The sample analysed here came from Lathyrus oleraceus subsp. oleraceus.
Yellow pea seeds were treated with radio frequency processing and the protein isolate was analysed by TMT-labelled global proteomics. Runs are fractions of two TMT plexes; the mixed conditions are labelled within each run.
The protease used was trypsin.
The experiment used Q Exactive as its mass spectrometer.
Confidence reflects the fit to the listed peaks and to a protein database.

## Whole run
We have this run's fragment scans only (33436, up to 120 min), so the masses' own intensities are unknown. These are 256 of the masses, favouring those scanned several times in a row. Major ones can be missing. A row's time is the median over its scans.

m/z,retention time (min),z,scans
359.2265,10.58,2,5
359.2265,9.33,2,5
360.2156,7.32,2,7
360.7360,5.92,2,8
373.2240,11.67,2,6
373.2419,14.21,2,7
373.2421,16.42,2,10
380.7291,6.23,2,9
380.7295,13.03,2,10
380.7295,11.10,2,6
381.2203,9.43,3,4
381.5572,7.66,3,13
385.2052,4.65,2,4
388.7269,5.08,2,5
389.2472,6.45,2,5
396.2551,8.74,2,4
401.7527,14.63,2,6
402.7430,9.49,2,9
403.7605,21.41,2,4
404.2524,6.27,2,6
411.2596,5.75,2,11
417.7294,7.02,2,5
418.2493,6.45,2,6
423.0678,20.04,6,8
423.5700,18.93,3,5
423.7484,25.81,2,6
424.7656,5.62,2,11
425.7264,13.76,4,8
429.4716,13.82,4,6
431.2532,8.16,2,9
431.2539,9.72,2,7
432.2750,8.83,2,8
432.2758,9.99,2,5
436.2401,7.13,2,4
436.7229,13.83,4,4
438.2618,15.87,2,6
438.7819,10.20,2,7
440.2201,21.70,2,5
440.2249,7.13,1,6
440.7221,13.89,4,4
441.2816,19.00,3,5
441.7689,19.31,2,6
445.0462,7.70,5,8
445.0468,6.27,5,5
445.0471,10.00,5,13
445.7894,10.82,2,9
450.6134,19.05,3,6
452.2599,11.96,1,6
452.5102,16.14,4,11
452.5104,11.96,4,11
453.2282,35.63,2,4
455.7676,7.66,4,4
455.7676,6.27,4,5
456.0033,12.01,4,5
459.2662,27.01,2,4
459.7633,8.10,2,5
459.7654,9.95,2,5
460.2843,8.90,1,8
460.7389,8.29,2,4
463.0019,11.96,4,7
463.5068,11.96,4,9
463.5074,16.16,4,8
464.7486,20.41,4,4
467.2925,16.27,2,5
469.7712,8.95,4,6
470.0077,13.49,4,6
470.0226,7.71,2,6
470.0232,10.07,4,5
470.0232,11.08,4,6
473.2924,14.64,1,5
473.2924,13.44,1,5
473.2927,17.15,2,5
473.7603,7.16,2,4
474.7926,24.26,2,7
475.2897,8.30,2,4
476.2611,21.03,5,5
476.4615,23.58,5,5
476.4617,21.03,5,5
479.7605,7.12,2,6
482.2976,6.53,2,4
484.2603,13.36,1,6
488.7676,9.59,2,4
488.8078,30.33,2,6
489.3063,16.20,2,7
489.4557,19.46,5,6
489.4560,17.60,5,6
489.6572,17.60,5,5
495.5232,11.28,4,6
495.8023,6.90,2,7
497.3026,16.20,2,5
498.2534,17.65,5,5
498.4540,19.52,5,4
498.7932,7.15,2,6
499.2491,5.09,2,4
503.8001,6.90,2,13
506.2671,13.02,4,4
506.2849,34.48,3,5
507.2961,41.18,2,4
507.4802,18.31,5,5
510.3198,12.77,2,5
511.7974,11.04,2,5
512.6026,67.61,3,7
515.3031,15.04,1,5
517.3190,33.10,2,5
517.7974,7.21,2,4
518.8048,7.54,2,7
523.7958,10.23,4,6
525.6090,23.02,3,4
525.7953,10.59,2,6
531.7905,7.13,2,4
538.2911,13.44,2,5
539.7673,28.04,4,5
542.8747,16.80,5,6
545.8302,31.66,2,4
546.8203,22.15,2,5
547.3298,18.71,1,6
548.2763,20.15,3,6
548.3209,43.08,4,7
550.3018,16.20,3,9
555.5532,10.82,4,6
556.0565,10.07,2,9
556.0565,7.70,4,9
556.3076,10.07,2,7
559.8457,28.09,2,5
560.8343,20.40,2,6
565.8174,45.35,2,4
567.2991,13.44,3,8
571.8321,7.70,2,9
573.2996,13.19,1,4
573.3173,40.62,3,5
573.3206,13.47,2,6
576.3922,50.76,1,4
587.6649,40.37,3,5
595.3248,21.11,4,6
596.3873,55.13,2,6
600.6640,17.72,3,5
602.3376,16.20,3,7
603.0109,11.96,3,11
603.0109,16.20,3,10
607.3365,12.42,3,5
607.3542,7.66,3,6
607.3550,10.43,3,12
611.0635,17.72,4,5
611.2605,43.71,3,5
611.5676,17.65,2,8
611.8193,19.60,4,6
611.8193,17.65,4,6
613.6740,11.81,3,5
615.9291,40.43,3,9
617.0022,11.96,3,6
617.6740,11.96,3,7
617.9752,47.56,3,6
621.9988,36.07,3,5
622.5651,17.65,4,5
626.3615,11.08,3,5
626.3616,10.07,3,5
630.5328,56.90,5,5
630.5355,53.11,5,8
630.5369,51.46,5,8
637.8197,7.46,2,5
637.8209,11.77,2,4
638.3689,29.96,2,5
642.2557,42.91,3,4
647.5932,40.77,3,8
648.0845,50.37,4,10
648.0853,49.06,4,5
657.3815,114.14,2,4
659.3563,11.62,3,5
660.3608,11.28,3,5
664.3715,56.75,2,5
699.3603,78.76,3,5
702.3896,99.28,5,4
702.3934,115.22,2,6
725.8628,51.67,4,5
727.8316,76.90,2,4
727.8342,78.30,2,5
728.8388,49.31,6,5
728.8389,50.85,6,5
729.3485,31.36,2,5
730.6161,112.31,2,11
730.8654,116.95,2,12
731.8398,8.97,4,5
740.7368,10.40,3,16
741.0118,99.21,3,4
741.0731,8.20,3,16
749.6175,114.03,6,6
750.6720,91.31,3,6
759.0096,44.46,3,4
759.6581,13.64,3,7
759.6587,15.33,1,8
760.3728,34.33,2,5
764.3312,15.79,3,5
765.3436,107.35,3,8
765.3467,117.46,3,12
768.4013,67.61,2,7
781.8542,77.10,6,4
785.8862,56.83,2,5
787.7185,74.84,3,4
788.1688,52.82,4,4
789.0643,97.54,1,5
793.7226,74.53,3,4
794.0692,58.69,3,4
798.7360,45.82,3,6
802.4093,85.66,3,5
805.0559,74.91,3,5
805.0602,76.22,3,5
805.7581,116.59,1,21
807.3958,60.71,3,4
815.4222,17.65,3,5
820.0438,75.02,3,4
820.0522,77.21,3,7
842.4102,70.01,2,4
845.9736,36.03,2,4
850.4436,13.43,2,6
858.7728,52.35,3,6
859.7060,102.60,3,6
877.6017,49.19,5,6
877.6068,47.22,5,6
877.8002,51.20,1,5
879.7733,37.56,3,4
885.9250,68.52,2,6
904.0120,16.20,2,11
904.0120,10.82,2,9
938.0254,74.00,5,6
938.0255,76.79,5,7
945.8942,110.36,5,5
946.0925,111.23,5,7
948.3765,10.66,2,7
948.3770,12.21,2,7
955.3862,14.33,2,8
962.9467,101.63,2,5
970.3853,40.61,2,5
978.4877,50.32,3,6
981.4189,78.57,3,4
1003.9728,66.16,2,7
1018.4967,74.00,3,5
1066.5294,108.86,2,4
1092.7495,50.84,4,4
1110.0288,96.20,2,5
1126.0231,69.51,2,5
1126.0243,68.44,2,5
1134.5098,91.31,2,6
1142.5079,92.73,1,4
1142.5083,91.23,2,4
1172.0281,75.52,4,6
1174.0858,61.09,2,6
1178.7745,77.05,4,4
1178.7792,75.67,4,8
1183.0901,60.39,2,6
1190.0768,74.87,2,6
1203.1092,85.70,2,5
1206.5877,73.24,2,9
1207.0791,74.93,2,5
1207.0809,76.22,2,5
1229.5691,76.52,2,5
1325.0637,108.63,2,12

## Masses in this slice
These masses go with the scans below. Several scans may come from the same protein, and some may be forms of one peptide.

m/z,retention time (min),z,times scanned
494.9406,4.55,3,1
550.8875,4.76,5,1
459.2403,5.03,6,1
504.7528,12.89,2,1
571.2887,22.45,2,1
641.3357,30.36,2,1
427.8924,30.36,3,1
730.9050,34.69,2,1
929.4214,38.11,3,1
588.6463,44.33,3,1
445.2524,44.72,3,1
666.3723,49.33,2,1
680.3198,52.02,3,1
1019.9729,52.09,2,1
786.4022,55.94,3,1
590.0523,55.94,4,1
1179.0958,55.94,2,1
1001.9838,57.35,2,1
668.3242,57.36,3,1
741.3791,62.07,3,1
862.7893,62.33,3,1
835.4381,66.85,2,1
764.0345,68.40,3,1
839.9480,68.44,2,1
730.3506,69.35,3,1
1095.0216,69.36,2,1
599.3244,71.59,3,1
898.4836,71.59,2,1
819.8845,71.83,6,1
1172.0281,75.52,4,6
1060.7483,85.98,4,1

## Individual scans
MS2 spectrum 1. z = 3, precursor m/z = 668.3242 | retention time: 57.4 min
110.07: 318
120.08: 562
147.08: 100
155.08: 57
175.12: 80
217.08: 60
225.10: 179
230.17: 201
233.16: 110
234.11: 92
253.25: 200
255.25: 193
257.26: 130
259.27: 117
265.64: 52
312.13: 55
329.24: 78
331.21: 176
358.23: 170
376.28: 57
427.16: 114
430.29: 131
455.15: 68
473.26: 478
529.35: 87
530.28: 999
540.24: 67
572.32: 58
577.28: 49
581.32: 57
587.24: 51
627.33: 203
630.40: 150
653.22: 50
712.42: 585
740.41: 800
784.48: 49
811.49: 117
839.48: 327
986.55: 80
Match: [TMT6plex]-QDGPIVFIDDSHSESQ
Confidence: 0.99
Alternative assignments: none in contention
Source protein: Cupin type-1 domain-containing protein (KIW84_076090, A0A9D4VX01)
Ion assignments:
imm H 110.07
imm F 120.08
y1 147.08
internal-GP 155.08
y2-17 217.08
internal-SH 225.10
tag ion 230.17
y2 234.11
internal-SHS 312.13
b1 358.23
internal-DSHS 427.16
internal-DDSH 455.15
b2 473.26
b3 530.28
y5 587.24
b4 627.33
a5 712.42
b5 740.41
a6 811.49
b6 839.48
b7 986.55

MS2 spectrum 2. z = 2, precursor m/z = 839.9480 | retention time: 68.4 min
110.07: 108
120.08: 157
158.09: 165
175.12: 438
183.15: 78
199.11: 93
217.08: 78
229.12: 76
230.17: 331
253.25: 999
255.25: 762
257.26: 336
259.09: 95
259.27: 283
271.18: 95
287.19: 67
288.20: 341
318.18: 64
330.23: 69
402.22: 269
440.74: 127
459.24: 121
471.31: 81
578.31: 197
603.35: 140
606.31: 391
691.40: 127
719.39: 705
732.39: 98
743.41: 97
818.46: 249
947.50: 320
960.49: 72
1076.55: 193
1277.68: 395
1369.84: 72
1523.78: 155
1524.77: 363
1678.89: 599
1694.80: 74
Match: [TMT6plex]-GDGFLVEEVSELR
Confidence: 0.99
Alternative assignments: none in contention
Source protein: Auxin transport protein BIG (KIW84_036161, A0A9D4Y3L3)
Ion assignments:
imm F 120.08
y1-17 158.09
y1 175.12
internal-SE 217.08
internal-VE 229.12
tag ion 230.17
internal-EE 259.09
y2-17 271.18
b1 287.19
y2 288.20
internal-GFL 318.18
b2 402.22
b3 459.24
a4 578.31
y5 603.35
b4 606.31
a5 691.40
b5 719.39
y6 732.39
b6 818.46
b7 947.50
y8 960.49
b8 1076.55
y11 1277.68
p 1678.89

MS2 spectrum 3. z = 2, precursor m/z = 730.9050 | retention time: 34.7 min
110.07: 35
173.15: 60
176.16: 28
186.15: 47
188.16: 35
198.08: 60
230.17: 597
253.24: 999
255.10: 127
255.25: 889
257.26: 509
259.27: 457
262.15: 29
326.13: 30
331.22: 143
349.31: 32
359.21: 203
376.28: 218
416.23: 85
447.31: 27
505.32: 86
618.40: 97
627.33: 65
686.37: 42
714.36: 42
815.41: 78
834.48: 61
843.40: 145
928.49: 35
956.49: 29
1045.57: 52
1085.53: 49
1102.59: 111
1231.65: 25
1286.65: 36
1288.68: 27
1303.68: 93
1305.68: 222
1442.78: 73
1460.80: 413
Match: [TMT6plex]-EGPNSELEK[TMT6plex]
Confidence: 0.99
Alternative assignments: none in contention
Source protein: Formate dehydrogenase, mitochondrial (KIW84_011478, A0A9D5BF11)
Ion assignments:
tag ion 230.17
a1 331.22
b1 359.21
y1 376.28
b2 416.23
y2 505.32
y3 618.40
b4 627.33
a5 686.37
b5 714.36
a6 815.41
y5 834.48
b6 843.40
a7 928.49
b7 956.49
y7 1045.57
b8 1085.53
y8 1102.59
p 1460.80

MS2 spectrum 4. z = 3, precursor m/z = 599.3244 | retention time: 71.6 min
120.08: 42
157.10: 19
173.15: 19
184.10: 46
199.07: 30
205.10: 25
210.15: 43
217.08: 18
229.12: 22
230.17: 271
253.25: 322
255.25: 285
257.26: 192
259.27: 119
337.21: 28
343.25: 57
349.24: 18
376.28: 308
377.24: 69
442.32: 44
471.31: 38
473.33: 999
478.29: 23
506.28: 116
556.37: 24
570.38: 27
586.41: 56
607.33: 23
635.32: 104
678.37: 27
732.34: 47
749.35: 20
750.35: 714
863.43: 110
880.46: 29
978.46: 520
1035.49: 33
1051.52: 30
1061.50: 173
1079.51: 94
Match: [TMT6plex]-FEEDLDTMLPK[TMT6plex]
Confidence: 0.99
Alternative assignments: none in contention
Source protein: Formate dehydrogenase, mitochondrial (KIW84_011478, A0A9D5BF11)
Ion assignments:
imm F 120.08
internal-DT-18 199.07
internal-DT 217.08
internal-DL 229.12
tag ion 230.17
a1 349.24
y1 376.28
b1 377.24
y2 473.33
a2 478.29
b2 506.28
y3 586.41
a3 607.33
b3 635.32
b4-18 732.34
b4 750.35
b5 863.43
b6 978.46
a7 1051.52
b7-18 1061.50
b7 1079.51

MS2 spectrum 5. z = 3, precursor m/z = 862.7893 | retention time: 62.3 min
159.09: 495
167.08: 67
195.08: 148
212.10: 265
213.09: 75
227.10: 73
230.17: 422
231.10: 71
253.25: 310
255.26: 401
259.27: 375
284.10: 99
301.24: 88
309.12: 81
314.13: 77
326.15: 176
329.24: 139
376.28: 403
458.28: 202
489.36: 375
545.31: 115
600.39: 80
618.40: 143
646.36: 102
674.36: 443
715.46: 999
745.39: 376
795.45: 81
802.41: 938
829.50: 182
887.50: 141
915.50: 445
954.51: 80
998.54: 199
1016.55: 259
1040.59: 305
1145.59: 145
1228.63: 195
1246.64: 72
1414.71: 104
Match: [TMT6plex]-VESEAGLTETWNPNNPELK[TMT6plex]
Confidence: 0.99
Alternative assignments: none in contention
Source protein: a variant or close relative of Legumin J (LEGJ, P05692)
Ion assignments:
imm W 159.09
internal-NP 212.10
internal-TE-18 213.09
internal-PE 227.10
tag ion 230.17
internal-TE 231.10
a1 301.24
internal-NPN 326.15
b1 329.24
y1 376.28
b2 458.28
y2 489.36
b3 545.31
y3-18 600.39
y3 618.40
a4 646.36
b4 674.36
y4 715.46
b5 745.39
b6 802.41
y5 829.50
a7 887.50
b7 915.50
b8-18 998.54
b8 1016.55
y7 1040.59
b9 1145.59
b10-18 1228.63
b10 1246.64
b11-18 1414.71

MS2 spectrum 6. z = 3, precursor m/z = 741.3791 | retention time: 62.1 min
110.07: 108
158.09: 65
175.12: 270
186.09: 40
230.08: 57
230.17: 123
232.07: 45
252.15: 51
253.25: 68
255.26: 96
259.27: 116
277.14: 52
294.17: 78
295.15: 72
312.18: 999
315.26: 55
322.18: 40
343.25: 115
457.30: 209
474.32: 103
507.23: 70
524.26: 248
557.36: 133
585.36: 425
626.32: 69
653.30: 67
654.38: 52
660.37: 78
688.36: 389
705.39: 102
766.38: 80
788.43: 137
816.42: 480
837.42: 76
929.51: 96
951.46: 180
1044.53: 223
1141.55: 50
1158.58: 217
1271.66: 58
Match: [+229.1629]-LNQCQLDNINALEPDHR
Confidence: 0.90
Alternative assignments: none in contention
Source protein: a variant or close relative of Legumin J (LEGJ, P05692)
Ion assignments:
imm H 110.07
y1-17 158.09
y1 175.12
internal-NA 186.09
internal-DN 230.08
tag ion 230.17
internal-QC 232.07
y2-18 294.17
y2-17 295.15
y2 312.18
a1 315.26
b1 343.25
b2 457.30
y4-17 507.23
y4 524.26
a3 557.36
b3 585.36
y5 653.30
a4 660.37
b4 688.36
y6 766.38
a5 788.43
b5 816.42
y7 837.42
b6 929.51
y8 951.46
b7 1044.53
b8-17 1141.55
b8 1158.58
b9 1271.66

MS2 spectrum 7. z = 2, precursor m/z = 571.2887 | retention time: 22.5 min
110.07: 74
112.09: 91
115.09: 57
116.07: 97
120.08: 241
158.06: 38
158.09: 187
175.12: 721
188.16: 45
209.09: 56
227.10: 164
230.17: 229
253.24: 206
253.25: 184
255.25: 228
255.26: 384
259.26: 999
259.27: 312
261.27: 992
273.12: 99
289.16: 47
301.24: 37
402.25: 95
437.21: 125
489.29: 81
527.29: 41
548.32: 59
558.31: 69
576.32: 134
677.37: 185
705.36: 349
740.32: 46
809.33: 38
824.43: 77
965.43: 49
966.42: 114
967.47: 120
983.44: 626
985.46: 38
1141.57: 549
Match: [TMT6plex]-ATSSEFDR
Confidence: 0.98
Alternative assignments: none in contention
Source protein: Legumin J (LEGJ, P05692)
Ion assignments:
imm R-17 112.09
imm F 120.08
y1-17 158.09
y1 175.12
tag ion 230.17
y2-17 273.12
b2 402.25
y3 437.21
b3 489.29
a4 548.32
b4-18 558.31
b4 576.32
a5 677.37
b5 705.36
y6 740.32
p 1141.57

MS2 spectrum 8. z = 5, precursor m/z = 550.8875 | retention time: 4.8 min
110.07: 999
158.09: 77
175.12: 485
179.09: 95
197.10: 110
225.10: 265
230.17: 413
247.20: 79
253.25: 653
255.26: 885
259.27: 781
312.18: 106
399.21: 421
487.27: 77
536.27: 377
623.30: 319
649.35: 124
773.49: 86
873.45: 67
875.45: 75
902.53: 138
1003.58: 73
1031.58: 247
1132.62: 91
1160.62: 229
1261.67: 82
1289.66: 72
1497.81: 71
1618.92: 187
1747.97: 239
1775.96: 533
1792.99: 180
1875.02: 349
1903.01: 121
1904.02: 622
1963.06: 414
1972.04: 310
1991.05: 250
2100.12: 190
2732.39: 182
Match: [TMT6plex]-GK[TMT6plex]EEEEEK[TMT6plex]EQSHSHSHR
Confidence: 0.99
Alternative assignments: none in contention
Source protein: a variant or close relative of Legumin J (LEGJ, P05692)
Ion assignments:
imm H 110.07
y1-17 158.09
y1 175.12
internal-SH-28 197.10
internal-SH 225.10
tag ion 230.17
y2 312.18
y3 399.21
y4 536.27
y5 623.30
b3 773.49
b4 902.53
a5 1003.58
b5 1031.58
a6 1132.62
b6 1160.62
a7 1261.67
b7 1289.66
a9 1747.97
b9 1775.96
b10 1904.02
a11 1963.06
b11 1991.05

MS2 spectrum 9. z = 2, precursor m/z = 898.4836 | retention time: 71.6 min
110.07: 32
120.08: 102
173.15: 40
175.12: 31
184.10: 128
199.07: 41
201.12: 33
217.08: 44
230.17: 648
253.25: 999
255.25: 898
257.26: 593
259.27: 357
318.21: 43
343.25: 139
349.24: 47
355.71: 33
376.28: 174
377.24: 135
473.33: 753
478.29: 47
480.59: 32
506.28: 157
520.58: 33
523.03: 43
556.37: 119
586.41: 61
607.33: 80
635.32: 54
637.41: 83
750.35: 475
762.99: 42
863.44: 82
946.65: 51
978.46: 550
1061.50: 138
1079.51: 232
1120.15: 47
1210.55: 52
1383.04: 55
The same neutral mass as scan 4, at another charge and at about the same time. Shared peaks include that scan's b3, b4, b5, b6, b7, y1, y2 and y3.
Match: [TMT6plex]-FEEDLDTMLPK[TMT6plex]
Confidence: 0.99
Alternative assignments: none in contention
Source protein: Formate dehydrogenase, mitochondrial (KIW84_011478, A0A9D5BF11)
Ion assignments:
imm F 120.08
internal-DT-18 199.07
internal-DT 217.08
tag ion 230.17
a1 349.24
y1 376.28
b1 377.24
y2 473.33
a2 478.29
b2 506.28
y3 586.41
a3 607.33
b3 635.32
b4 750.35
b5 863.44
b6 978.46
b7-18 1061.50
b7 1079.51
b8 1210.55

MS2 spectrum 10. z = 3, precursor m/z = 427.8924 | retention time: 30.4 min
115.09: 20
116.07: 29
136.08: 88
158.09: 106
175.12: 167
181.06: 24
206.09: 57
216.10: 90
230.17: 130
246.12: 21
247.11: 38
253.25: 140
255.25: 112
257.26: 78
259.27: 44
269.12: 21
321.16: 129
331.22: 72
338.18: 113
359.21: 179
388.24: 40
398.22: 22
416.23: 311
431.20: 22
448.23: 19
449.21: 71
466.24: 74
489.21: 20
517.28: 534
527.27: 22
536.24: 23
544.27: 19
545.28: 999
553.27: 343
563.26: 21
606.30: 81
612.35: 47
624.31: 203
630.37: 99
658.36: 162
Match: [TMT6plex]-EGELASQYR
Confidence: 0.99
Alternative assignments: none in contention
Source protein: Formate dehydrogenase, mitochondrial (KIW84_011478, A0A9D5BF11)
Ion assignments:
imm Y 136.08
y1-17 158.09
y1 175.12
internal-SQ 216.10
tag ion 230.17
y2-17 321.16
a1 331.22
y2 338.18
b1 359.21
a2 388.24
b2-18 398.22
b2 416.23
y3-18 448.23
y3-17 449.21
y3 466.24
a3 517.28
b3-18 527.27
y4-17 536.24
b3 545.28
y4 553.27
y5-18 606.30
y5 624.31
a4 630.37
b4 658.36

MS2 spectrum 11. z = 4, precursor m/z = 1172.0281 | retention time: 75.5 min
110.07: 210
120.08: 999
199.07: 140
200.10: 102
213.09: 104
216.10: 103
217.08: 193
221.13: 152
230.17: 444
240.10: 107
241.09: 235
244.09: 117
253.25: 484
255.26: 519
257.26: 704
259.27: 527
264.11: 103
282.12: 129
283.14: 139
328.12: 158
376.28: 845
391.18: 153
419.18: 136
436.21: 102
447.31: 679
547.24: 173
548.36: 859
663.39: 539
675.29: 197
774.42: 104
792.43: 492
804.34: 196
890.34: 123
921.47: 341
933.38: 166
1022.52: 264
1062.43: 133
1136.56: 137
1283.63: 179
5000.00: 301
Match: SGHHQQQEESEEQNEGNSVLSGFSSEFLAQTFNTEEDTAK[TMT6plex]
Confidence: 0.90
Alternative assignments: none in contention
Source protein: a variant or close relative of Legumin J (LEGJ, P05692)
Ion assignments:
imm H 110.07
imm F 120.08
internal-AQ 200.10
internal-NT 216.10
tag ion 230.17
internal-NE 244.09
b3-18 264.11
b3 282.12
y1 376.28
a4 391.18
b4 419.18
y2 447.31
b5 547.24
y3 548.36
y4 663.39
b6 675.29
y5-18 774.42
y5 792.43
y6 921.47
y7 1022.52
y8 1136.56
y9 1283.63

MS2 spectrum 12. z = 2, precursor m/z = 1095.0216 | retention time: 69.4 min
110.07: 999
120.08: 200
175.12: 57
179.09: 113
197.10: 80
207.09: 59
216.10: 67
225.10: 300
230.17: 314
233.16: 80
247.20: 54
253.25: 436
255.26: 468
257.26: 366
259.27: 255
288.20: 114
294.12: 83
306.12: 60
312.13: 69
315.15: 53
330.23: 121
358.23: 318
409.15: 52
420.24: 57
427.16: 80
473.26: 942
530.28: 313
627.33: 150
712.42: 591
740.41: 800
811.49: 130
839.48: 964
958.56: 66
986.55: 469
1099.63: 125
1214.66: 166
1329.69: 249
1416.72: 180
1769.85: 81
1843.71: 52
Against scan 1, the neutral mass is about 186.08 Da heavier. Recurring here: scan 1's b1, b2, b3, b4, b5, b6 and b7.
Match: [TMT6plex]-QDGPIVFIDDSHSESQW
Confidence: 0.99
Alternative assignments: none in contention
Source protein: Cupin type-1 domain-containing protein (KIW84_076090, A0A9D4VX01)
Ion assignments:
imm H 110.07
imm F 120.08
internal-SH-28 197.10
internal-SH-18 207.09
internal-SQ 216.10
internal-SH 225.10
tag ion 230.17
internal-SHS-18 294.12
internal-SHS 312.13
y2-18 315.15
a1 330.23
b1 358.23
internal-DSHS 427.16
b2 473.26
b3 530.28
b4 627.33
a5 712.42
b5 740.41
a6 811.49
b6 839.48
a7 958.56
b7 986.55
b8 1099.63
b9 1214.66
b10 1329.69
b11 1416.72
b14 1769.85

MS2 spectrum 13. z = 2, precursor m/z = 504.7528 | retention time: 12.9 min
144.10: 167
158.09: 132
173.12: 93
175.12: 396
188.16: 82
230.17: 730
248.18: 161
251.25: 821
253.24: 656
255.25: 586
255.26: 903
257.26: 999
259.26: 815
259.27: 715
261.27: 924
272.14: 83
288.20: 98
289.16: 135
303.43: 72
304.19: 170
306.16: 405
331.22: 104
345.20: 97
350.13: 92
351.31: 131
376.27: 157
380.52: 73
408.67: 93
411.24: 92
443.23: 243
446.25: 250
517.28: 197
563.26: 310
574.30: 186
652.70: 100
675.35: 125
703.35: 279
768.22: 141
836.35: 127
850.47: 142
Match: [TMT6plex]-TDAGEMR
Confidence: 0.85
Alternative assignments: none in contention
Source protein: Cupin type-1 domain-containing protein (KIW84_076090, A0A9D4VX01)
Ion assignments:
y1-17 158.09
y1 175.12
tag ion 230.17
y2 306.16
b1 331.22
b2 446.25
b3 517.28
y5 563.26
b4 574.30
a5 675.35
b5 703.35

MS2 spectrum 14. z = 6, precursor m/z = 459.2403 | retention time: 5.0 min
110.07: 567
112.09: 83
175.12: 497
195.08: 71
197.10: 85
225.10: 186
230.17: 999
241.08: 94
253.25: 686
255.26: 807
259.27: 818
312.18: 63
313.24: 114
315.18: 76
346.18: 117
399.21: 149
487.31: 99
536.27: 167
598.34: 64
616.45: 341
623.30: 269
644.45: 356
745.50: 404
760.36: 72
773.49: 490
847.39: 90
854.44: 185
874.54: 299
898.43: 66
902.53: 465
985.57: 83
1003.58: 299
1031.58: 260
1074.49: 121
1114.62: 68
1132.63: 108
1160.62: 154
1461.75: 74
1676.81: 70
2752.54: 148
Same neutral mass as scan 8, at another charge and at about the same time. Recurring here: that scan's b4, b5, b6, y1, y2, y3, y4 and y5.
Match: [TMT6plex]-GK[TMT6plex]EEEEEK[TMT6plex]EQSHSHSHR
Confidence: 0.99
Alternative assignments: none in contention
Source protein: a variant or close relative of Legumin J (LEGJ, P05692)
Ion assignments:
imm H 110.07
imm R-17 112.09
y1 175.12
internal-SH-28 197.10
internal-SH 225.10
tag ion 230.17
y2 312.18
y3 399.21
internal-K[TMT6plex]E 487.31
y4 536.27
a2 616.45
y5 623.30
b2 644.45
a3 745.50
y6 760.36
b3 773.49
y7 847.39
a4 874.54
b4 902.53
a5 1003.58
b5 1031.58
a6 1132.63
b6 1160.62
y10 1461.75

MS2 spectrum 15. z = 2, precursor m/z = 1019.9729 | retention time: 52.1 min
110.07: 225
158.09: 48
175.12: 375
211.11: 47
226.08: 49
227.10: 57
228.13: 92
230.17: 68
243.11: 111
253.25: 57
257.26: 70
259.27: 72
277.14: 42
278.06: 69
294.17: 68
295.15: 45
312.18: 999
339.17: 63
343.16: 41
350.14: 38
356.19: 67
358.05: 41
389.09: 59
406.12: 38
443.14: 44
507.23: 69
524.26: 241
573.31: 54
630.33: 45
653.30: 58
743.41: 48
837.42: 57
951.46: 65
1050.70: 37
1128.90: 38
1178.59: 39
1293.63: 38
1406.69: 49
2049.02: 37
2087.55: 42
Against scan 6, this peptide measures about 183.18 Da lighter. Shared peaks include scan 6's y1, y2, y4, y5, y7 and y8.
Match: LNQC[+45.9877]QLDNINALEPDHR
Confidence: 0.90
Alternative assignments: none in contention
Source protein: a variant or close relative of Legumin J (LEGJ, P05692)
Ion assignments:
imm H 110.07
y1-17 158.09
y1 175.12
b2-17 211.11
internal-EP 227.10
b2 228.13
internal-NQ 243.11
internal-QC[+45.9877] 278.06
y2-18 294.17
y2-17 295.15
y2 312.18
b3-17 339.17
internal-LDN 343.16
internal-PDH 350.14
b3 356.19
internal-QC[+45.9877]Q 406.12
y4-17 507.23
y4 524.26
y5 653.30
y7 837.42
y8 951.46
y10 1178.59
y11 1293.63
y12 1406.69

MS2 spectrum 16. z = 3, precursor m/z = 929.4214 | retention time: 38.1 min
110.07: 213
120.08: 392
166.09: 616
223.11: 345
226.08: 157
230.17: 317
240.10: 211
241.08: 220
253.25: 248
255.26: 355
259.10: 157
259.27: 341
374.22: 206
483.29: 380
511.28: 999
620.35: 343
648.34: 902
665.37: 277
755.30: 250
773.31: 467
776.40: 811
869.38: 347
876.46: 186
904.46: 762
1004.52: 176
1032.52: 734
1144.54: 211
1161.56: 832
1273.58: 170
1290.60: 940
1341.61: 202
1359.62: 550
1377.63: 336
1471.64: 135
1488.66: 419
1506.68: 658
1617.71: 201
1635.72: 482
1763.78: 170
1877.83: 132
Match: [TMT6plex]-SGHHQQQEESEEQNEGNSVLSGF
Confidence: 0.99
Alternative assignments: none in contention
Source protein: a variant or close relative of Legumin J (LEGJ, P05692)
Ion assignments:
imm H 110.07
imm F 120.08
y1 166.09
y2 223.11
tag ion 230.17
b2 374.22
a3 483.29
b3 511.28
a4 620.35
b4 648.34
b5 776.40
b6 904.46
a7 1004.52
b7 1032.52
b8-17 1144.54
b8 1161.56
b9-17 1273.58
b9 1290.60
b10-18 1359.62
b10 1377.63
b11-18 1488.66
b11 1506.68
b12-18 1617.71
b12 1635.72
b13 1763.78
b14 1877.83

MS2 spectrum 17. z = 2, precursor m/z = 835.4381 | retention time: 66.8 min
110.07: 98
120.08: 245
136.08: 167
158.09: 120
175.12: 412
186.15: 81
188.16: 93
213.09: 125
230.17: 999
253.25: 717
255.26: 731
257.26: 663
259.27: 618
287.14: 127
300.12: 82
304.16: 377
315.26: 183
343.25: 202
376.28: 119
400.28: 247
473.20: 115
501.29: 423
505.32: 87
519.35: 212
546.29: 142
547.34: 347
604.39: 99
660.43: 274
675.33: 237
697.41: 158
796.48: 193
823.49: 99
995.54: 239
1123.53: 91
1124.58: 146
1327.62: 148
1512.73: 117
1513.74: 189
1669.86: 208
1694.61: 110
Match: [TMT6plex]-LGFIYGDELEER
Confidence: 0.99
Alternative assignments: none in contention
Source protein: Cupin type-1 domain-containing protein (KIW84_076090, A0A9D4VX01)
Ion assignments:
imm F 120.08
imm Y 136.08
y1-17 158.09
y1 175.12
tag ion 230.17
y2-17 287.14
y2 304.16
a1 315.26
b1 343.25
b2 400.28
a3 519.35
y4 546.29
b3 547.34
b4 660.43
y5 675.33
b5 823.49
b7 995.54
y9 1123.53
b8 1124.58
y11 1327.62
p 1669.86

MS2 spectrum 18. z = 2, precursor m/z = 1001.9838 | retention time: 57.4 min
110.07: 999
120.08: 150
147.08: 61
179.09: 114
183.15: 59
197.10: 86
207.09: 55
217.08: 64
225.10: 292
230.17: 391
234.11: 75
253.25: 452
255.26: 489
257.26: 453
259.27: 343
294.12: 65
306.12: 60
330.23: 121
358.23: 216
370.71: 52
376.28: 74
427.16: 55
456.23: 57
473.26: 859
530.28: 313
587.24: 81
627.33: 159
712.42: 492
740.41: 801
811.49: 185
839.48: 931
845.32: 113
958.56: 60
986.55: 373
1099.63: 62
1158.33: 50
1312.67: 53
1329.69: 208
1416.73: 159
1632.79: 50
Same neutral mass as scan 1, in a different charge state and at about the same time. The peaks in common include that scan's b3, b4, b5, b6, b7, y1, y2 and y5.
Match: [TMT6plex]-QDGPIVFIDDSHSESQ
Confidence: 0.99
Alternative assignments: none in contention
Source protein: Cupin type-1 domain-containing protein (KIW84_076090, A0A9D4VX01)
Ion assignments:
imm H 110.07
imm F 120.08
y1 147.08
internal-SH-28 197.10
internal-SH-18 207.09
y2-17 217.08
internal-SH 225.10
tag ion 230.17
y2 234.11
a1 330.23
b1 358.23
internal-DSHS 427.16
b2-17 456.23
b2 473.26
b3 530.28
y5 587.24
b4 627.33
a5 712.42
b5 740.41
a6 811.49
b6 839.48
a7 958.56
b7 986.55
b8 1099.63
b10-17 1312.67
b10 1329.69
b11 1416.73

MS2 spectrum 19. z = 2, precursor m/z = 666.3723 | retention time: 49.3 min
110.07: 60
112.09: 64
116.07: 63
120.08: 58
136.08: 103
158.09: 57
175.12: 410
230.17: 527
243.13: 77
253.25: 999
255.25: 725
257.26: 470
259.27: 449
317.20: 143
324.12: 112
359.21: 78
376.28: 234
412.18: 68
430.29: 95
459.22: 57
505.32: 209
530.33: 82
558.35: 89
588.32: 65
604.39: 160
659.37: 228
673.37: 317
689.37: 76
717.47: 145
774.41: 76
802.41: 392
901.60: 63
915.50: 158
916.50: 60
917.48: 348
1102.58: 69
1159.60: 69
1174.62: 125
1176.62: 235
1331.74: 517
Match: [TMT6plex]-SLQDELLER
Confidence: 0.99
Alternative assignments: none in contention
Source protein: Auxin transport protein BIG (KIW84_036161, A0A9D4Y3L3)
Ion assignments:
imm R-17 112.09
y1-17 158.09
y1 175.12
tag ion 230.17
b1 317.20
b2 430.29
y4 530.33
b3 558.35
y5 659.37
b4 673.37
b5 802.41
b6 915.50
p 1331.74

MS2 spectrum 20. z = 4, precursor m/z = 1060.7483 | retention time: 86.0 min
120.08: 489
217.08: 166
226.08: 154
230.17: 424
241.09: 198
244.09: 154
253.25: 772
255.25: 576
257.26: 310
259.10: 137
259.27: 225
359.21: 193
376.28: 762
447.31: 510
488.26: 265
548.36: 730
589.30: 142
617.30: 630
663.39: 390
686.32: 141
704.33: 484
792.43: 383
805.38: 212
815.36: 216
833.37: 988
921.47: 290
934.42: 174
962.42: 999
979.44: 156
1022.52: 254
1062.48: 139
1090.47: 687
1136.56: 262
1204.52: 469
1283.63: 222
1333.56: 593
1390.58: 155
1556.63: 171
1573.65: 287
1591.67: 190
Compared with scan 11, the neutral mass is about 445.12 Da lighter. The peaks in common include that scan's y2, y3, y4, y5, y6, y7, y8 and y9.
Match: [TMT6plex]-QEESEEQNEGNSVLSGFSSEFLAQTFNTEEDTAK[TMT6plex]
Confidence: 0.90
Alternative assignments: none in contention
Source protein: a variant or close relative of Legumin J (LEGJ, P05692)
Ion assignments:
imm F 120.08
tag ion 230.17
internal-GNS 259.10
y1 376.28
y2 447.31
y3 548.36
y4 663.39
b4-17 686.32
y5 792.43
b5-17 815.36
y6 921.47
y7 1022.52
y8 1136.56
y9 1283.63
b12-17 1573.65

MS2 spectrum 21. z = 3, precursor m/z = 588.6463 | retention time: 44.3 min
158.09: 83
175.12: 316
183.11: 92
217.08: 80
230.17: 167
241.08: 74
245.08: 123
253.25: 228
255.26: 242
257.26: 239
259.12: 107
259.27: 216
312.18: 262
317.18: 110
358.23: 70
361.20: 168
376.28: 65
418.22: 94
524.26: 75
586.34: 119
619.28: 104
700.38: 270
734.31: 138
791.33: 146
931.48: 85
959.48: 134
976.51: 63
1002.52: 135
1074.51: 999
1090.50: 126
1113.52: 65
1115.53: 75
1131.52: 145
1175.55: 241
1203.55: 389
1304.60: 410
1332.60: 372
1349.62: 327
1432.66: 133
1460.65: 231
Against scan 6, the neutral mass is about 458.20 Da lighter. Recurring here: that scan's y1, y2 and y4. Shifted by that mass: scan 6's b5 to 358.23 (b1 here), b7 to 586.34 (b3 here), b8 to 700.38 (b4 here).
Match: [TMT6plex]-QLDNINALEPDHR
Confidence: 0.99
Alternative assignments: none in contention
Source protein: a variant or close relative of Legumin J (LEGJ, P05692)
Ion assignments:
y1-17 158.09
y1 175.12
tag ion 230.17
y2 312.18
b1 358.23
y4 524.26
b3 586.34
b4 700.38

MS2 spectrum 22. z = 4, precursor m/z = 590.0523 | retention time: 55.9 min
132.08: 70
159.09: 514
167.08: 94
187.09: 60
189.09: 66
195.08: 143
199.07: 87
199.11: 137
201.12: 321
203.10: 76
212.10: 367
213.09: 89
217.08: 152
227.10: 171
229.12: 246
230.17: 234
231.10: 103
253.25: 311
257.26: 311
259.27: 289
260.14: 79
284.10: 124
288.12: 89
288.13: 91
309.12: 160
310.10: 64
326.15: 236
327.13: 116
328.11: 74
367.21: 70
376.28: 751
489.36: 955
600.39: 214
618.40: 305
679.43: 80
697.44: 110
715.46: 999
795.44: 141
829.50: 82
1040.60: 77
Relative to scan 5, the neutral mass is about 229.17 Da lighter. Recurring here: that scan's y1, y2, y3, y4, y5 and y7. Moved by the same mass: scan 5's b2 to 229.12.
Match: VESEAGLTETWNPNNPELK[TMT6plex]
Confidence: 0.90
Alternative assignments: none in contention
Source protein: a variant or close relative of Legumin J (LEGJ, P05692)
Ion assignments:
imm W 159.09
internal-ES-28 189.09
internal-ES-18 199.07
internal-PE-28 199.11
a2 201.12
internal-TE-28 203.10
internal-NP 212.10
internal-TE-18 213.09
internal-ES 217.08
internal-PE 227.10
b2 229.12
tag ion 230.17
internal-TE 231.10
internal-TW-28 260.14
internal-SEA 288.12
internal-TW 288.13
internal-NPN 326.15
y1 376.28
y2 489.36
y3-18 600.39
y3 618.40
y4-18 697.44
y4 715.46
y5 829.50
y7 1040.60

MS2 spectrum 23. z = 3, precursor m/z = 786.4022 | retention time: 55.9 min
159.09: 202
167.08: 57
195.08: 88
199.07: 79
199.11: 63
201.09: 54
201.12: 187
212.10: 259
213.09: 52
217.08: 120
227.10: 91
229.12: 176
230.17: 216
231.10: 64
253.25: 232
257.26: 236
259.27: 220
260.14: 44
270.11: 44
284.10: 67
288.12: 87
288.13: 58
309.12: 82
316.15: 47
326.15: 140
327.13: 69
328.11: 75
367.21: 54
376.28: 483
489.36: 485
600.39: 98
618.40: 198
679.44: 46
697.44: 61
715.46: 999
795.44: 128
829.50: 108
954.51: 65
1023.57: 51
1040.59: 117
Same neutral mass as scan 22, at another charge and at about the same time. Shared peaks include scan 22's b2, y1, y2, y3, y4, y5 and y7.
Match: VESEAGLTETWNPNNPELK[TMT6plex]
Confidence: 0.90
Alternative assignments: none in contention
Source protein: a variant or close relative of Legumin J (LEGJ, P05692)
Ion assignments:
imm W 159.09
internal-ES-18 199.07
internal-PE-28 199.11
internal-EA 201.09
a2 201.12
internal-NP 212.10
internal-TE-18 213.09
internal-ES 217.08
internal-PE 227.10
b2 229.12
tag ion 230.17
internal-TE 231.10
internal-TW-28 260.14
internal-SEA-18 270.11
internal-SEA 288.12
internal-TW 288.13
b3 316.15
internal-NPN 326.15
y1 376.28
y2 489.36
y3-18 600.39
y3 618.40
y4-18 697.44
y4 715.46
y5 829.50
y7-17 1023.57
y7 1040.59

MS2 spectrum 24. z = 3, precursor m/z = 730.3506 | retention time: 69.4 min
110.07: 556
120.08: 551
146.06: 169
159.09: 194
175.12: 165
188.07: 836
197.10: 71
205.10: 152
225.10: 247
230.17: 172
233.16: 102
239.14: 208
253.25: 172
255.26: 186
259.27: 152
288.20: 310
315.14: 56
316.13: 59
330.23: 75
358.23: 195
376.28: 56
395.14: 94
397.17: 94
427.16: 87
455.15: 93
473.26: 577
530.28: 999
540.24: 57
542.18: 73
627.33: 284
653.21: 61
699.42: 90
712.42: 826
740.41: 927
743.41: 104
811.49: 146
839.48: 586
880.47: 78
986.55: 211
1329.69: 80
The same neutral mass as scan 12, at another charge and at about the same time. Recurring here: that scan's b1, b2, b3, b4, b5, b6, b7 and b10.
Match: [TMT6plex]-QDGPIVFIDDSHSESQW
Confidence: 0.99
Alternative assignments: none in contention
Source protein: Cupin type-1 domain-containing protein (KIW84_076090, A0A9D4VX01)
Ion assignments:
imm H 110.07
imm F 120.08
imm W 159.09
internal-SH-28 197.10
y1 205.10
internal-SH 225.10
tag ion 230.17
y2-18 315.14
y2-17 316.13
a1 330.23
b1 358.23
internal-DSHS 427.16
internal-DDSH 455.15
b2 473.26
b3 530.28
b4 627.33
a5 712.42
b5 740.41
a6 811.49
b6 839.48
b7 986.55
b10 1329.69

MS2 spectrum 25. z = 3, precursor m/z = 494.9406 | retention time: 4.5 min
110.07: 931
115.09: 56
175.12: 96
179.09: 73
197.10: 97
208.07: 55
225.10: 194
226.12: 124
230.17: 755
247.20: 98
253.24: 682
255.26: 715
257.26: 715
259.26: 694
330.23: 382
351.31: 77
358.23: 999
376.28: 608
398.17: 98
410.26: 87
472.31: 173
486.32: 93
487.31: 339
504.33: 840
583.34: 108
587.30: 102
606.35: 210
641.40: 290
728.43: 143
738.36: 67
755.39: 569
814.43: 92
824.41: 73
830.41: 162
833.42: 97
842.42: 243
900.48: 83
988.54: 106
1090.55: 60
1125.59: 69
Match: [TMT6plex]-QPQGDSHQK[TMT6plex]
Confidence: 0.99
Alternative assignments: none in contention
Source protein: a variant or close relative of Legumin J (LEGJ, P05692)
Ion assignments:
imm H 110.07
internal-SH-28 197.10
internal-SH 225.10
internal-PQ 226.12
tag ion 230.17
a1 330.23
b1 358.23
y1 376.28
internal-PQGD 398.17
y2-18 486.32
y2-17 487.31
y2 504.33
b3 583.34
y3 641.40
y4 728.43
b5-17 738.36
b5 755.39
a6 814.43
b6-18 824.41
b6 842.42
y6 900.48
y8 1125.59

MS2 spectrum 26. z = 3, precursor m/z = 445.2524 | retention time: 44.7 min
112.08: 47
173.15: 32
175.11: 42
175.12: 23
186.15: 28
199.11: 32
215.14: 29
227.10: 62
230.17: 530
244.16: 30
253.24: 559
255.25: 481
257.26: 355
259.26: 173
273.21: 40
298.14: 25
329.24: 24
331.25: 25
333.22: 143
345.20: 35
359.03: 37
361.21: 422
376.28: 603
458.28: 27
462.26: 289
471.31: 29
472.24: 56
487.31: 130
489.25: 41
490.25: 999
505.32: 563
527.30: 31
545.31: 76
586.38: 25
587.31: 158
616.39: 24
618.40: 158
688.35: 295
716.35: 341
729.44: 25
Match: [TMT6plex]-MEPELEK[TMT6plex]
Confidence: 0.99
Alternative assignments: none in contention
Source protein: Formate dehydrogenase, mitochondrial (KIW84_011478, A0A9D5BF11)
Ion assignments:
internal-EP-28 199.11
internal-EP 227.10
tag ion 230.17
y2-18(2+) 244.16
a1 333.22
b1 361.21
y1 376.28
a2 462.26
b2-18 472.24
y2-18 487.31
b2 490.25
y2 505.32
b3 587.31
y3 618.40
a4 688.35
b4 716.35
y4-18 729.44

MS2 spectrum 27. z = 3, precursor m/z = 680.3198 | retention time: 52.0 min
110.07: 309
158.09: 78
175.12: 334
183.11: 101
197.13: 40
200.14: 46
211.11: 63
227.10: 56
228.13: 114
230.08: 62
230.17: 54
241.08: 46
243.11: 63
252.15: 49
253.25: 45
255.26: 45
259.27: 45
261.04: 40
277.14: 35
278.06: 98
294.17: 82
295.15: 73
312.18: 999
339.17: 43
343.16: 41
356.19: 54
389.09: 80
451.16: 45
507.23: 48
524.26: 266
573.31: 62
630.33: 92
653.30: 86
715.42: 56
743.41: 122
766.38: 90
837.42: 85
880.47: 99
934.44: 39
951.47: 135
Same neutral mass as scan 15, at another charge and at about the same time. The peaks in common include that scan's b2, b3, y1, y2, y4, y5, y7 and y8.
Match: LNQC[+45.9877]QLDNINALEPDHR
Confidence: 0.90
Alternative assignments: none in contention
Source protein: a variant or close relative of Legumin J (LEGJ, P05692)
Ion assignments:
imm H 110.07
y1-17 158.09
y1 175.12
a2 200.14
b2-17 211.11
internal-EP 227.10
b2 228.13
internal-DN 230.08
internal-NQ 243.11
internal-QC[+45.9877] 278.06
y2-18 294.17
y2-17 295.15
y2 312.18
b3-17 339.17
internal-LDN 343.16
b3 356.19
y4-17 507.23
y4 524.26
y5 653.30
y6 766.38
y7 837.42
y8-17 934.44
y8 951.47

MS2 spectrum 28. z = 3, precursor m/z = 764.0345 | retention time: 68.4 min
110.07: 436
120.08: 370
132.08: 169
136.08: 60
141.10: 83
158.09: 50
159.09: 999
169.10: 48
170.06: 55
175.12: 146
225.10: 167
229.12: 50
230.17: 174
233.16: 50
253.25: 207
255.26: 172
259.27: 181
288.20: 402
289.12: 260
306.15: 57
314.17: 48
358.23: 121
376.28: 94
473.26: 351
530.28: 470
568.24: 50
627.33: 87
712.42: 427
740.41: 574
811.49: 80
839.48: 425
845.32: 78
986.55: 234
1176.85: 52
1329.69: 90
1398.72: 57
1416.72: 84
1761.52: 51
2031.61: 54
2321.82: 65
Compared with scan 24, this peptide measures about 101.05 Da heavier. The peaks in common include that scan's b1, b2, b3, b4, b5, b6, b7 and b10. Shifted by that mass: that scan's y1 to 306.15 (y2 here).
Match: [TMT6plex]-QDGPIVFIDDSHSESQWT
Confidence: 0.99
Alternative assignments: none in contention
Source protein: Cupin type-1 domain-containing protein (KIW84_076090, A0A9D4VX01)
Ion assignments:
imm H 110.07
imm F 120.08
imm W 159.09
internal-SH 225.10
internal-ID 229.12
tag ion 230.17
y2 306.15
b1 358.23
b2 473.26
b3 530.28
b4 627.33
a5 712.42
b5 740.41
a6 811.49
b6 839.48
b7 986.55
b10 1329.69
b11-18 1398.72
b11 1416.72

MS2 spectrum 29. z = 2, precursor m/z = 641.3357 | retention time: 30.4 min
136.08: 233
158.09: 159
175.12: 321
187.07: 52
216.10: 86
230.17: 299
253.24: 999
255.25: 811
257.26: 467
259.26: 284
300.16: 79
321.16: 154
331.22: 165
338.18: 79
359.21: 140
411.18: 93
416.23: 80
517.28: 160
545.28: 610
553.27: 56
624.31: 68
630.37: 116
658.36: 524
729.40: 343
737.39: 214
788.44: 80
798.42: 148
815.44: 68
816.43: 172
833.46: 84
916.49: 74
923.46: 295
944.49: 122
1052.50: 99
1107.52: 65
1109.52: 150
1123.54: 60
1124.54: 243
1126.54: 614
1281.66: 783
Same neutral mass as scan 10, at another charge and at about the same time. Recurring here: that scan's b1, b2, b3, b4, y1, y2, y4 and y5.
Match: [TMT6plex]-EGELASQYR
Confidence: 0.99
Alternative assignments: none in contention
Source protein: Formate dehydrogenase, mitochondrial (KIW84_011478, A0A9D5BF11)
Ion assignments:
imm Y 136.08
y1-17 158.09
y1 175.12
internal-GE 187.07
internal-SQ 216.10
tag ion 230.17
internal-GEL 300.16
y2-17 321.16
a1 331.22
y2 338.18
b1 359.21
b2 416.23
a3 517.28
b3 545.28
y4 553.27
y5 624.31
a4 630.37
b4 658.36
b5 729.40
y6 737.39
a6 788.44
b6-18 798.42
b6 816.43
a7 916.49
y8 923.46
b7 944.49
p 1281.66

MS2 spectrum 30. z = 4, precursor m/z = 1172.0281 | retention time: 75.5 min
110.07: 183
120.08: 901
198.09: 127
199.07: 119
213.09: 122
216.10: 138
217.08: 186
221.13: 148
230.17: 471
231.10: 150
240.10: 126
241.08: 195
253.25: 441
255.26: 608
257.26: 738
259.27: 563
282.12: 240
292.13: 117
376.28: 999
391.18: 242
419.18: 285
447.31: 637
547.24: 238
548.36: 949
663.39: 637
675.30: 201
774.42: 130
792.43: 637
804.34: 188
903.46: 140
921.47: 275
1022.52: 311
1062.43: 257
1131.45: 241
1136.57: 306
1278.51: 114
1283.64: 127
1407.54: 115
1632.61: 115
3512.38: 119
Same precursor as scan 11 and at about the same time. Shared peaks include scan 11's y2, y3, y4, y5, y6, y7, y8 and y9.
Match: SGHHQQQEESEEQNEGNSVLSGFSSEFLAQTFNTEEDTAK[TMT6plex]
Confidence: 0.90
Alternative assignments: none in contention
Source protein: a variant or close relative of Legumin J (LEGJ, P05692)
Ion assignments:
imm H 110.07
imm F 120.08
internal-NT-18 198.09
internal-ES-18 199.07
internal-TE-18 213.09
internal-NT 216.10
internal-ES 217.08
tag ion 230.17
internal-TE 231.10
b3 282.12
internal-SGF 292.13
y1 376.28
a4 391.18
b4 419.18
y2 447.31
b5 547.24
y3 548.36
y4 663.39
b6 675.30
y5-18 774.42
y5 792.43
y6-18 903.46
y6 921.47
y7 1022.52
b10-17 1131.45
y8 1136.57
y9 1283.64

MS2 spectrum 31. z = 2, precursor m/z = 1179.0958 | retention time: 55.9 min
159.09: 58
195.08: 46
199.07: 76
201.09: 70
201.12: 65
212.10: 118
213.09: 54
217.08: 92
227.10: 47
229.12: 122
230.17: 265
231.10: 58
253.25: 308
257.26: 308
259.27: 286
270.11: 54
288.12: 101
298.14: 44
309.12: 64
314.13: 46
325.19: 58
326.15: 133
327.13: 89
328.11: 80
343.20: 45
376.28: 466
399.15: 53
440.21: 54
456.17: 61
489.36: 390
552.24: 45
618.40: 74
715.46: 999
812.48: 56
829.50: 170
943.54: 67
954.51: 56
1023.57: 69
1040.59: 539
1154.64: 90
The same neutral mass as scan 22, in a different charge state and at about the same time. Shared peaks include that scan's b2, y1, y2, y3, y4, y5 and y7.
Match: VESEAGLTETWNPNNPELK[TMT6plex]
Confidence: 0.99
Alternative assignments: none in contention
Source protein: a variant or close relative of Legumin J (LEGJ, P05692)
Ion assignments:
imm W 159.09
internal-ES-18 199.07
internal-EA 201.09
a2 201.12
internal-NP 212.10
internal-TE-18 213.09
internal-ES 217.08
internal-PE 227.10
b2 229.12
tag ion 230.17
internal-TE 231.10
internal-SEA-18 270.11
internal-SEA 288.12
b3-18 298.14
internal-NPN 326.15
internal-AGLT 343.20
y1 376.28
y2 489.36
internal-PNNPE 552.24
y3 618.40
y4 715.46
y5-17 812.48
y5 829.50
y6 943.54
y7-17 1023.57
y7 1040.59
y8 1154.64

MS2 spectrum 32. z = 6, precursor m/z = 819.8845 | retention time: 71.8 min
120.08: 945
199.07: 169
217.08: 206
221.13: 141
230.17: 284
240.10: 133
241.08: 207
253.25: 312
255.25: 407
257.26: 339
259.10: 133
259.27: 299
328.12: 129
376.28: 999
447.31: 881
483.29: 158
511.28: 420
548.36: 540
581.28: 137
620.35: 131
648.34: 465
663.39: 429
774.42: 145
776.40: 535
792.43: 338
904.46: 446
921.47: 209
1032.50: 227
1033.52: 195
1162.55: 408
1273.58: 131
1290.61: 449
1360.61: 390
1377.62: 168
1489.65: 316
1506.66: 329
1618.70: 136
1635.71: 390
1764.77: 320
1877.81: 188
Compared with scan 11, the neutral mass is about 229.18 Da heavier. Shared peaks include scan 11's y1, y2, y3, y4, y5 and y6. Shifted by that mass: scan 11's b5 to 776.40, b6 to 904.46.
Match: [TMT6plex]-SGHHQQQEESEEQNEGNSVLSGFSSEFLAQTFNTEEDTAK[TMT6plex]
Confidence: 0.90
Alternative assignments: none in contention
Source protein: a variant or close relative of Legumin J (LEGJ, P05692)
Ion assignments:
imm F 120.08
internal-ES-18 199.07
internal-ES 217.08
tag ion 230.17
y1 376.28
y2 447.31
a3 483.29
b3 511.28
y3 548.36
b8(2+) 581.28
a4 620.35
b4 648.34
y4 663.39
y5-18 774.42
b5 776.40
y5 792.43
b6 904.46
y6 921.47
b9-17 1273.58
b9 1290.61
b10-17 1360.61
b11-17 1489.65
b12-17 1618.70
b12 1635.71
b14 1877.81

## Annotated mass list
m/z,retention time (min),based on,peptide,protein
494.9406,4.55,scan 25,[TMT6plex]-QPQGDSHQK[TMT6plex],a variant or close relative of LEGJ
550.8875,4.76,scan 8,[TMT6plex]-GK[TMT6plex]EEEEEK[TMT6plex]EQSHSHSHR,a variant or close relative of LEGJ
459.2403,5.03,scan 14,[TMT6plex]-GK[TMT6plex]EEEEEK[TMT6plex]EQSHSHSHR,a variant or close relative of LEGJ
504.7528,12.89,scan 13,[TMT6plex]-TDAGEMR,Cupin type-1 domain-containing protein (A0A9D4VX01)
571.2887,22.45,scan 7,[TMT6plex]-ATSSEFDR,LEGJ
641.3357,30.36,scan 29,[TMT6plex]-EGELASQYR,"Formate dehydrogenase, mitochondrial (A0A9D5BF11)"
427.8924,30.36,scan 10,[TMT6plex]-EGELASQYR,"Formate dehydrogenase, mitochondrial (A0A9D5BF11)"
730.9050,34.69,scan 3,[TMT6plex]-EGPNSELEK[TMT6plex],"Formate dehydrogenase, mitochondrial (A0A9D5BF11)"
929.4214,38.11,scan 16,[TMT6plex]-SGHHQQQEESEEQNEGNSVLSGF,a variant or close relative of LEGJ
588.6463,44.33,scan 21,[TMT6plex]-QLDNINALEPDHR,a variant or close relative of LEGJ
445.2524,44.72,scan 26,[TMT6plex]-MEPELEK[TMT6plex],"Formate dehydrogenase, mitochondrial (A0A9D5BF11)"
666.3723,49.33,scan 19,[TMT6plex]-SLQDELLER,Auxin transport protein BIG (A0A9D4Y3L3)
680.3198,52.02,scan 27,LNQC[+45.9877]QLDNINALEPDHR,a variant or close relative of LEGJ
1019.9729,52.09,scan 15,LNQC[+45.9877]QLDNINALEPDHR,a variant or close relative of LEGJ
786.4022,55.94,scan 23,VESEAGLTETWNPNNPELK[TMT6plex],a variant or close relative of LEGJ
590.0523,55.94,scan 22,VESEAGLTETWNPNNPELK[TMT6plex],a variant or close relative of LEGJ
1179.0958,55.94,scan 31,VESEAGLTETWNPNNPELK[TMT6plex],a variant or close relative of LEGJ
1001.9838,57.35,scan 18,[TMT6plex]-QDGPIVFIDDSHSESQ,Cupin type-1 domain-containing protein (A0A9D4VX01)
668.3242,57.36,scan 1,[TMT6plex]-QDGPIVFIDDSHSESQ,Cupin type-1 domain-containing protein (A0A9D4VX01)
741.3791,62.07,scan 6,[+229.1629]-LNQCQLDNINALEPDHR,a variant or close relative of LEGJ
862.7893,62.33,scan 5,[TMT6plex]-VESEAGLTETWNPNNPELK[TMT6plex],a variant or close relative of LEGJ
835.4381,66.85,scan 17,[TMT6plex]-LGFIYGDELEER,Cupin type-1 domain-containing protein (A0A9D4VX01)
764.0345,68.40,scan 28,[TMT6plex]-QDGPIVFIDDSHSESQWT,Cupin type-1 domain-containing protein (A0A9D4VX01)
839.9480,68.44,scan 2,[TMT6plex]-GDGFLVEEVSELR,Auxin transport protein BIG (A0A9D4Y3L3)
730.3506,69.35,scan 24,[TMT6plex]-QDGPIVFIDDSHSESQW,Cupin type-1 domain-containing protein (A0A9D4VX01)
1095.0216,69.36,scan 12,[TMT6plex]-QDGPIVFIDDSHSESQW,Cupin type-1 domain-containing protein (A0A9D4VX01)
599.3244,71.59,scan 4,[TMT6plex]-FEEDLDTMLPK[TMT6plex],"Formate dehydrogenase, mitochondrial (A0A9D5BF11)"
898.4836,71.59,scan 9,[TMT6plex]-FEEDLDTMLPK[TMT6plex],"Formate dehydrogenase, mitochondrial (A0A9D5BF11)"
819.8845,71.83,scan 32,[TMT6plex]-SGHHQQQEESEEQNEGNSVLSGFSSEFLAQTFNTEEDTAK[TMT6plex],a variant or close relative of LEGJ
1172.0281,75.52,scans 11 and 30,SGHHQQQEESEEQNEGNSVLSGFSSEFLAQTFNTEEDTAK[TMT6plex],a variant or close relative of LEGJ
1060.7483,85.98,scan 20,[TMT6plex]-QEESEEQNEGNSVLSGFSSEFLAQTFNTEEDTAK[TMT6plex],a variant or close relative of LEGJ

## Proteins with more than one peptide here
- Scans 1, 12, 13, 17, 18, 24 and 28: 5 peptides of Cupin type-1 domain-containing protein (KIW84_076090, A0A9D4VX01). These scans cover residues 21-27, 74-85 and 173-190 of its 454 residues.
- Scans 2 and 19: 2 peptides of Auxin transport protein BIG (KIW84_036161, A0A9D4Y3L3). These scans cover residues 1083-1091 and 4622-4634 of its 5099 residues.
- Scans 3, 4, 9, 10, 26 and 29: 4 peptides of Formate dehydrogenase, mitochondrial (KIW84_011478, A0A9D5BF11). These scans cover residues 75-83, 223-229, 235-245 and 368-376 of its 376 residues.
- Scans 5, 6, 7, 8, 11, 14, 15, 16, 20, 21, 22, 23, 25, 27, 30, 31 and 32: 9 peptides of Legumin J (LEGJ, P05692) or of its close relatives.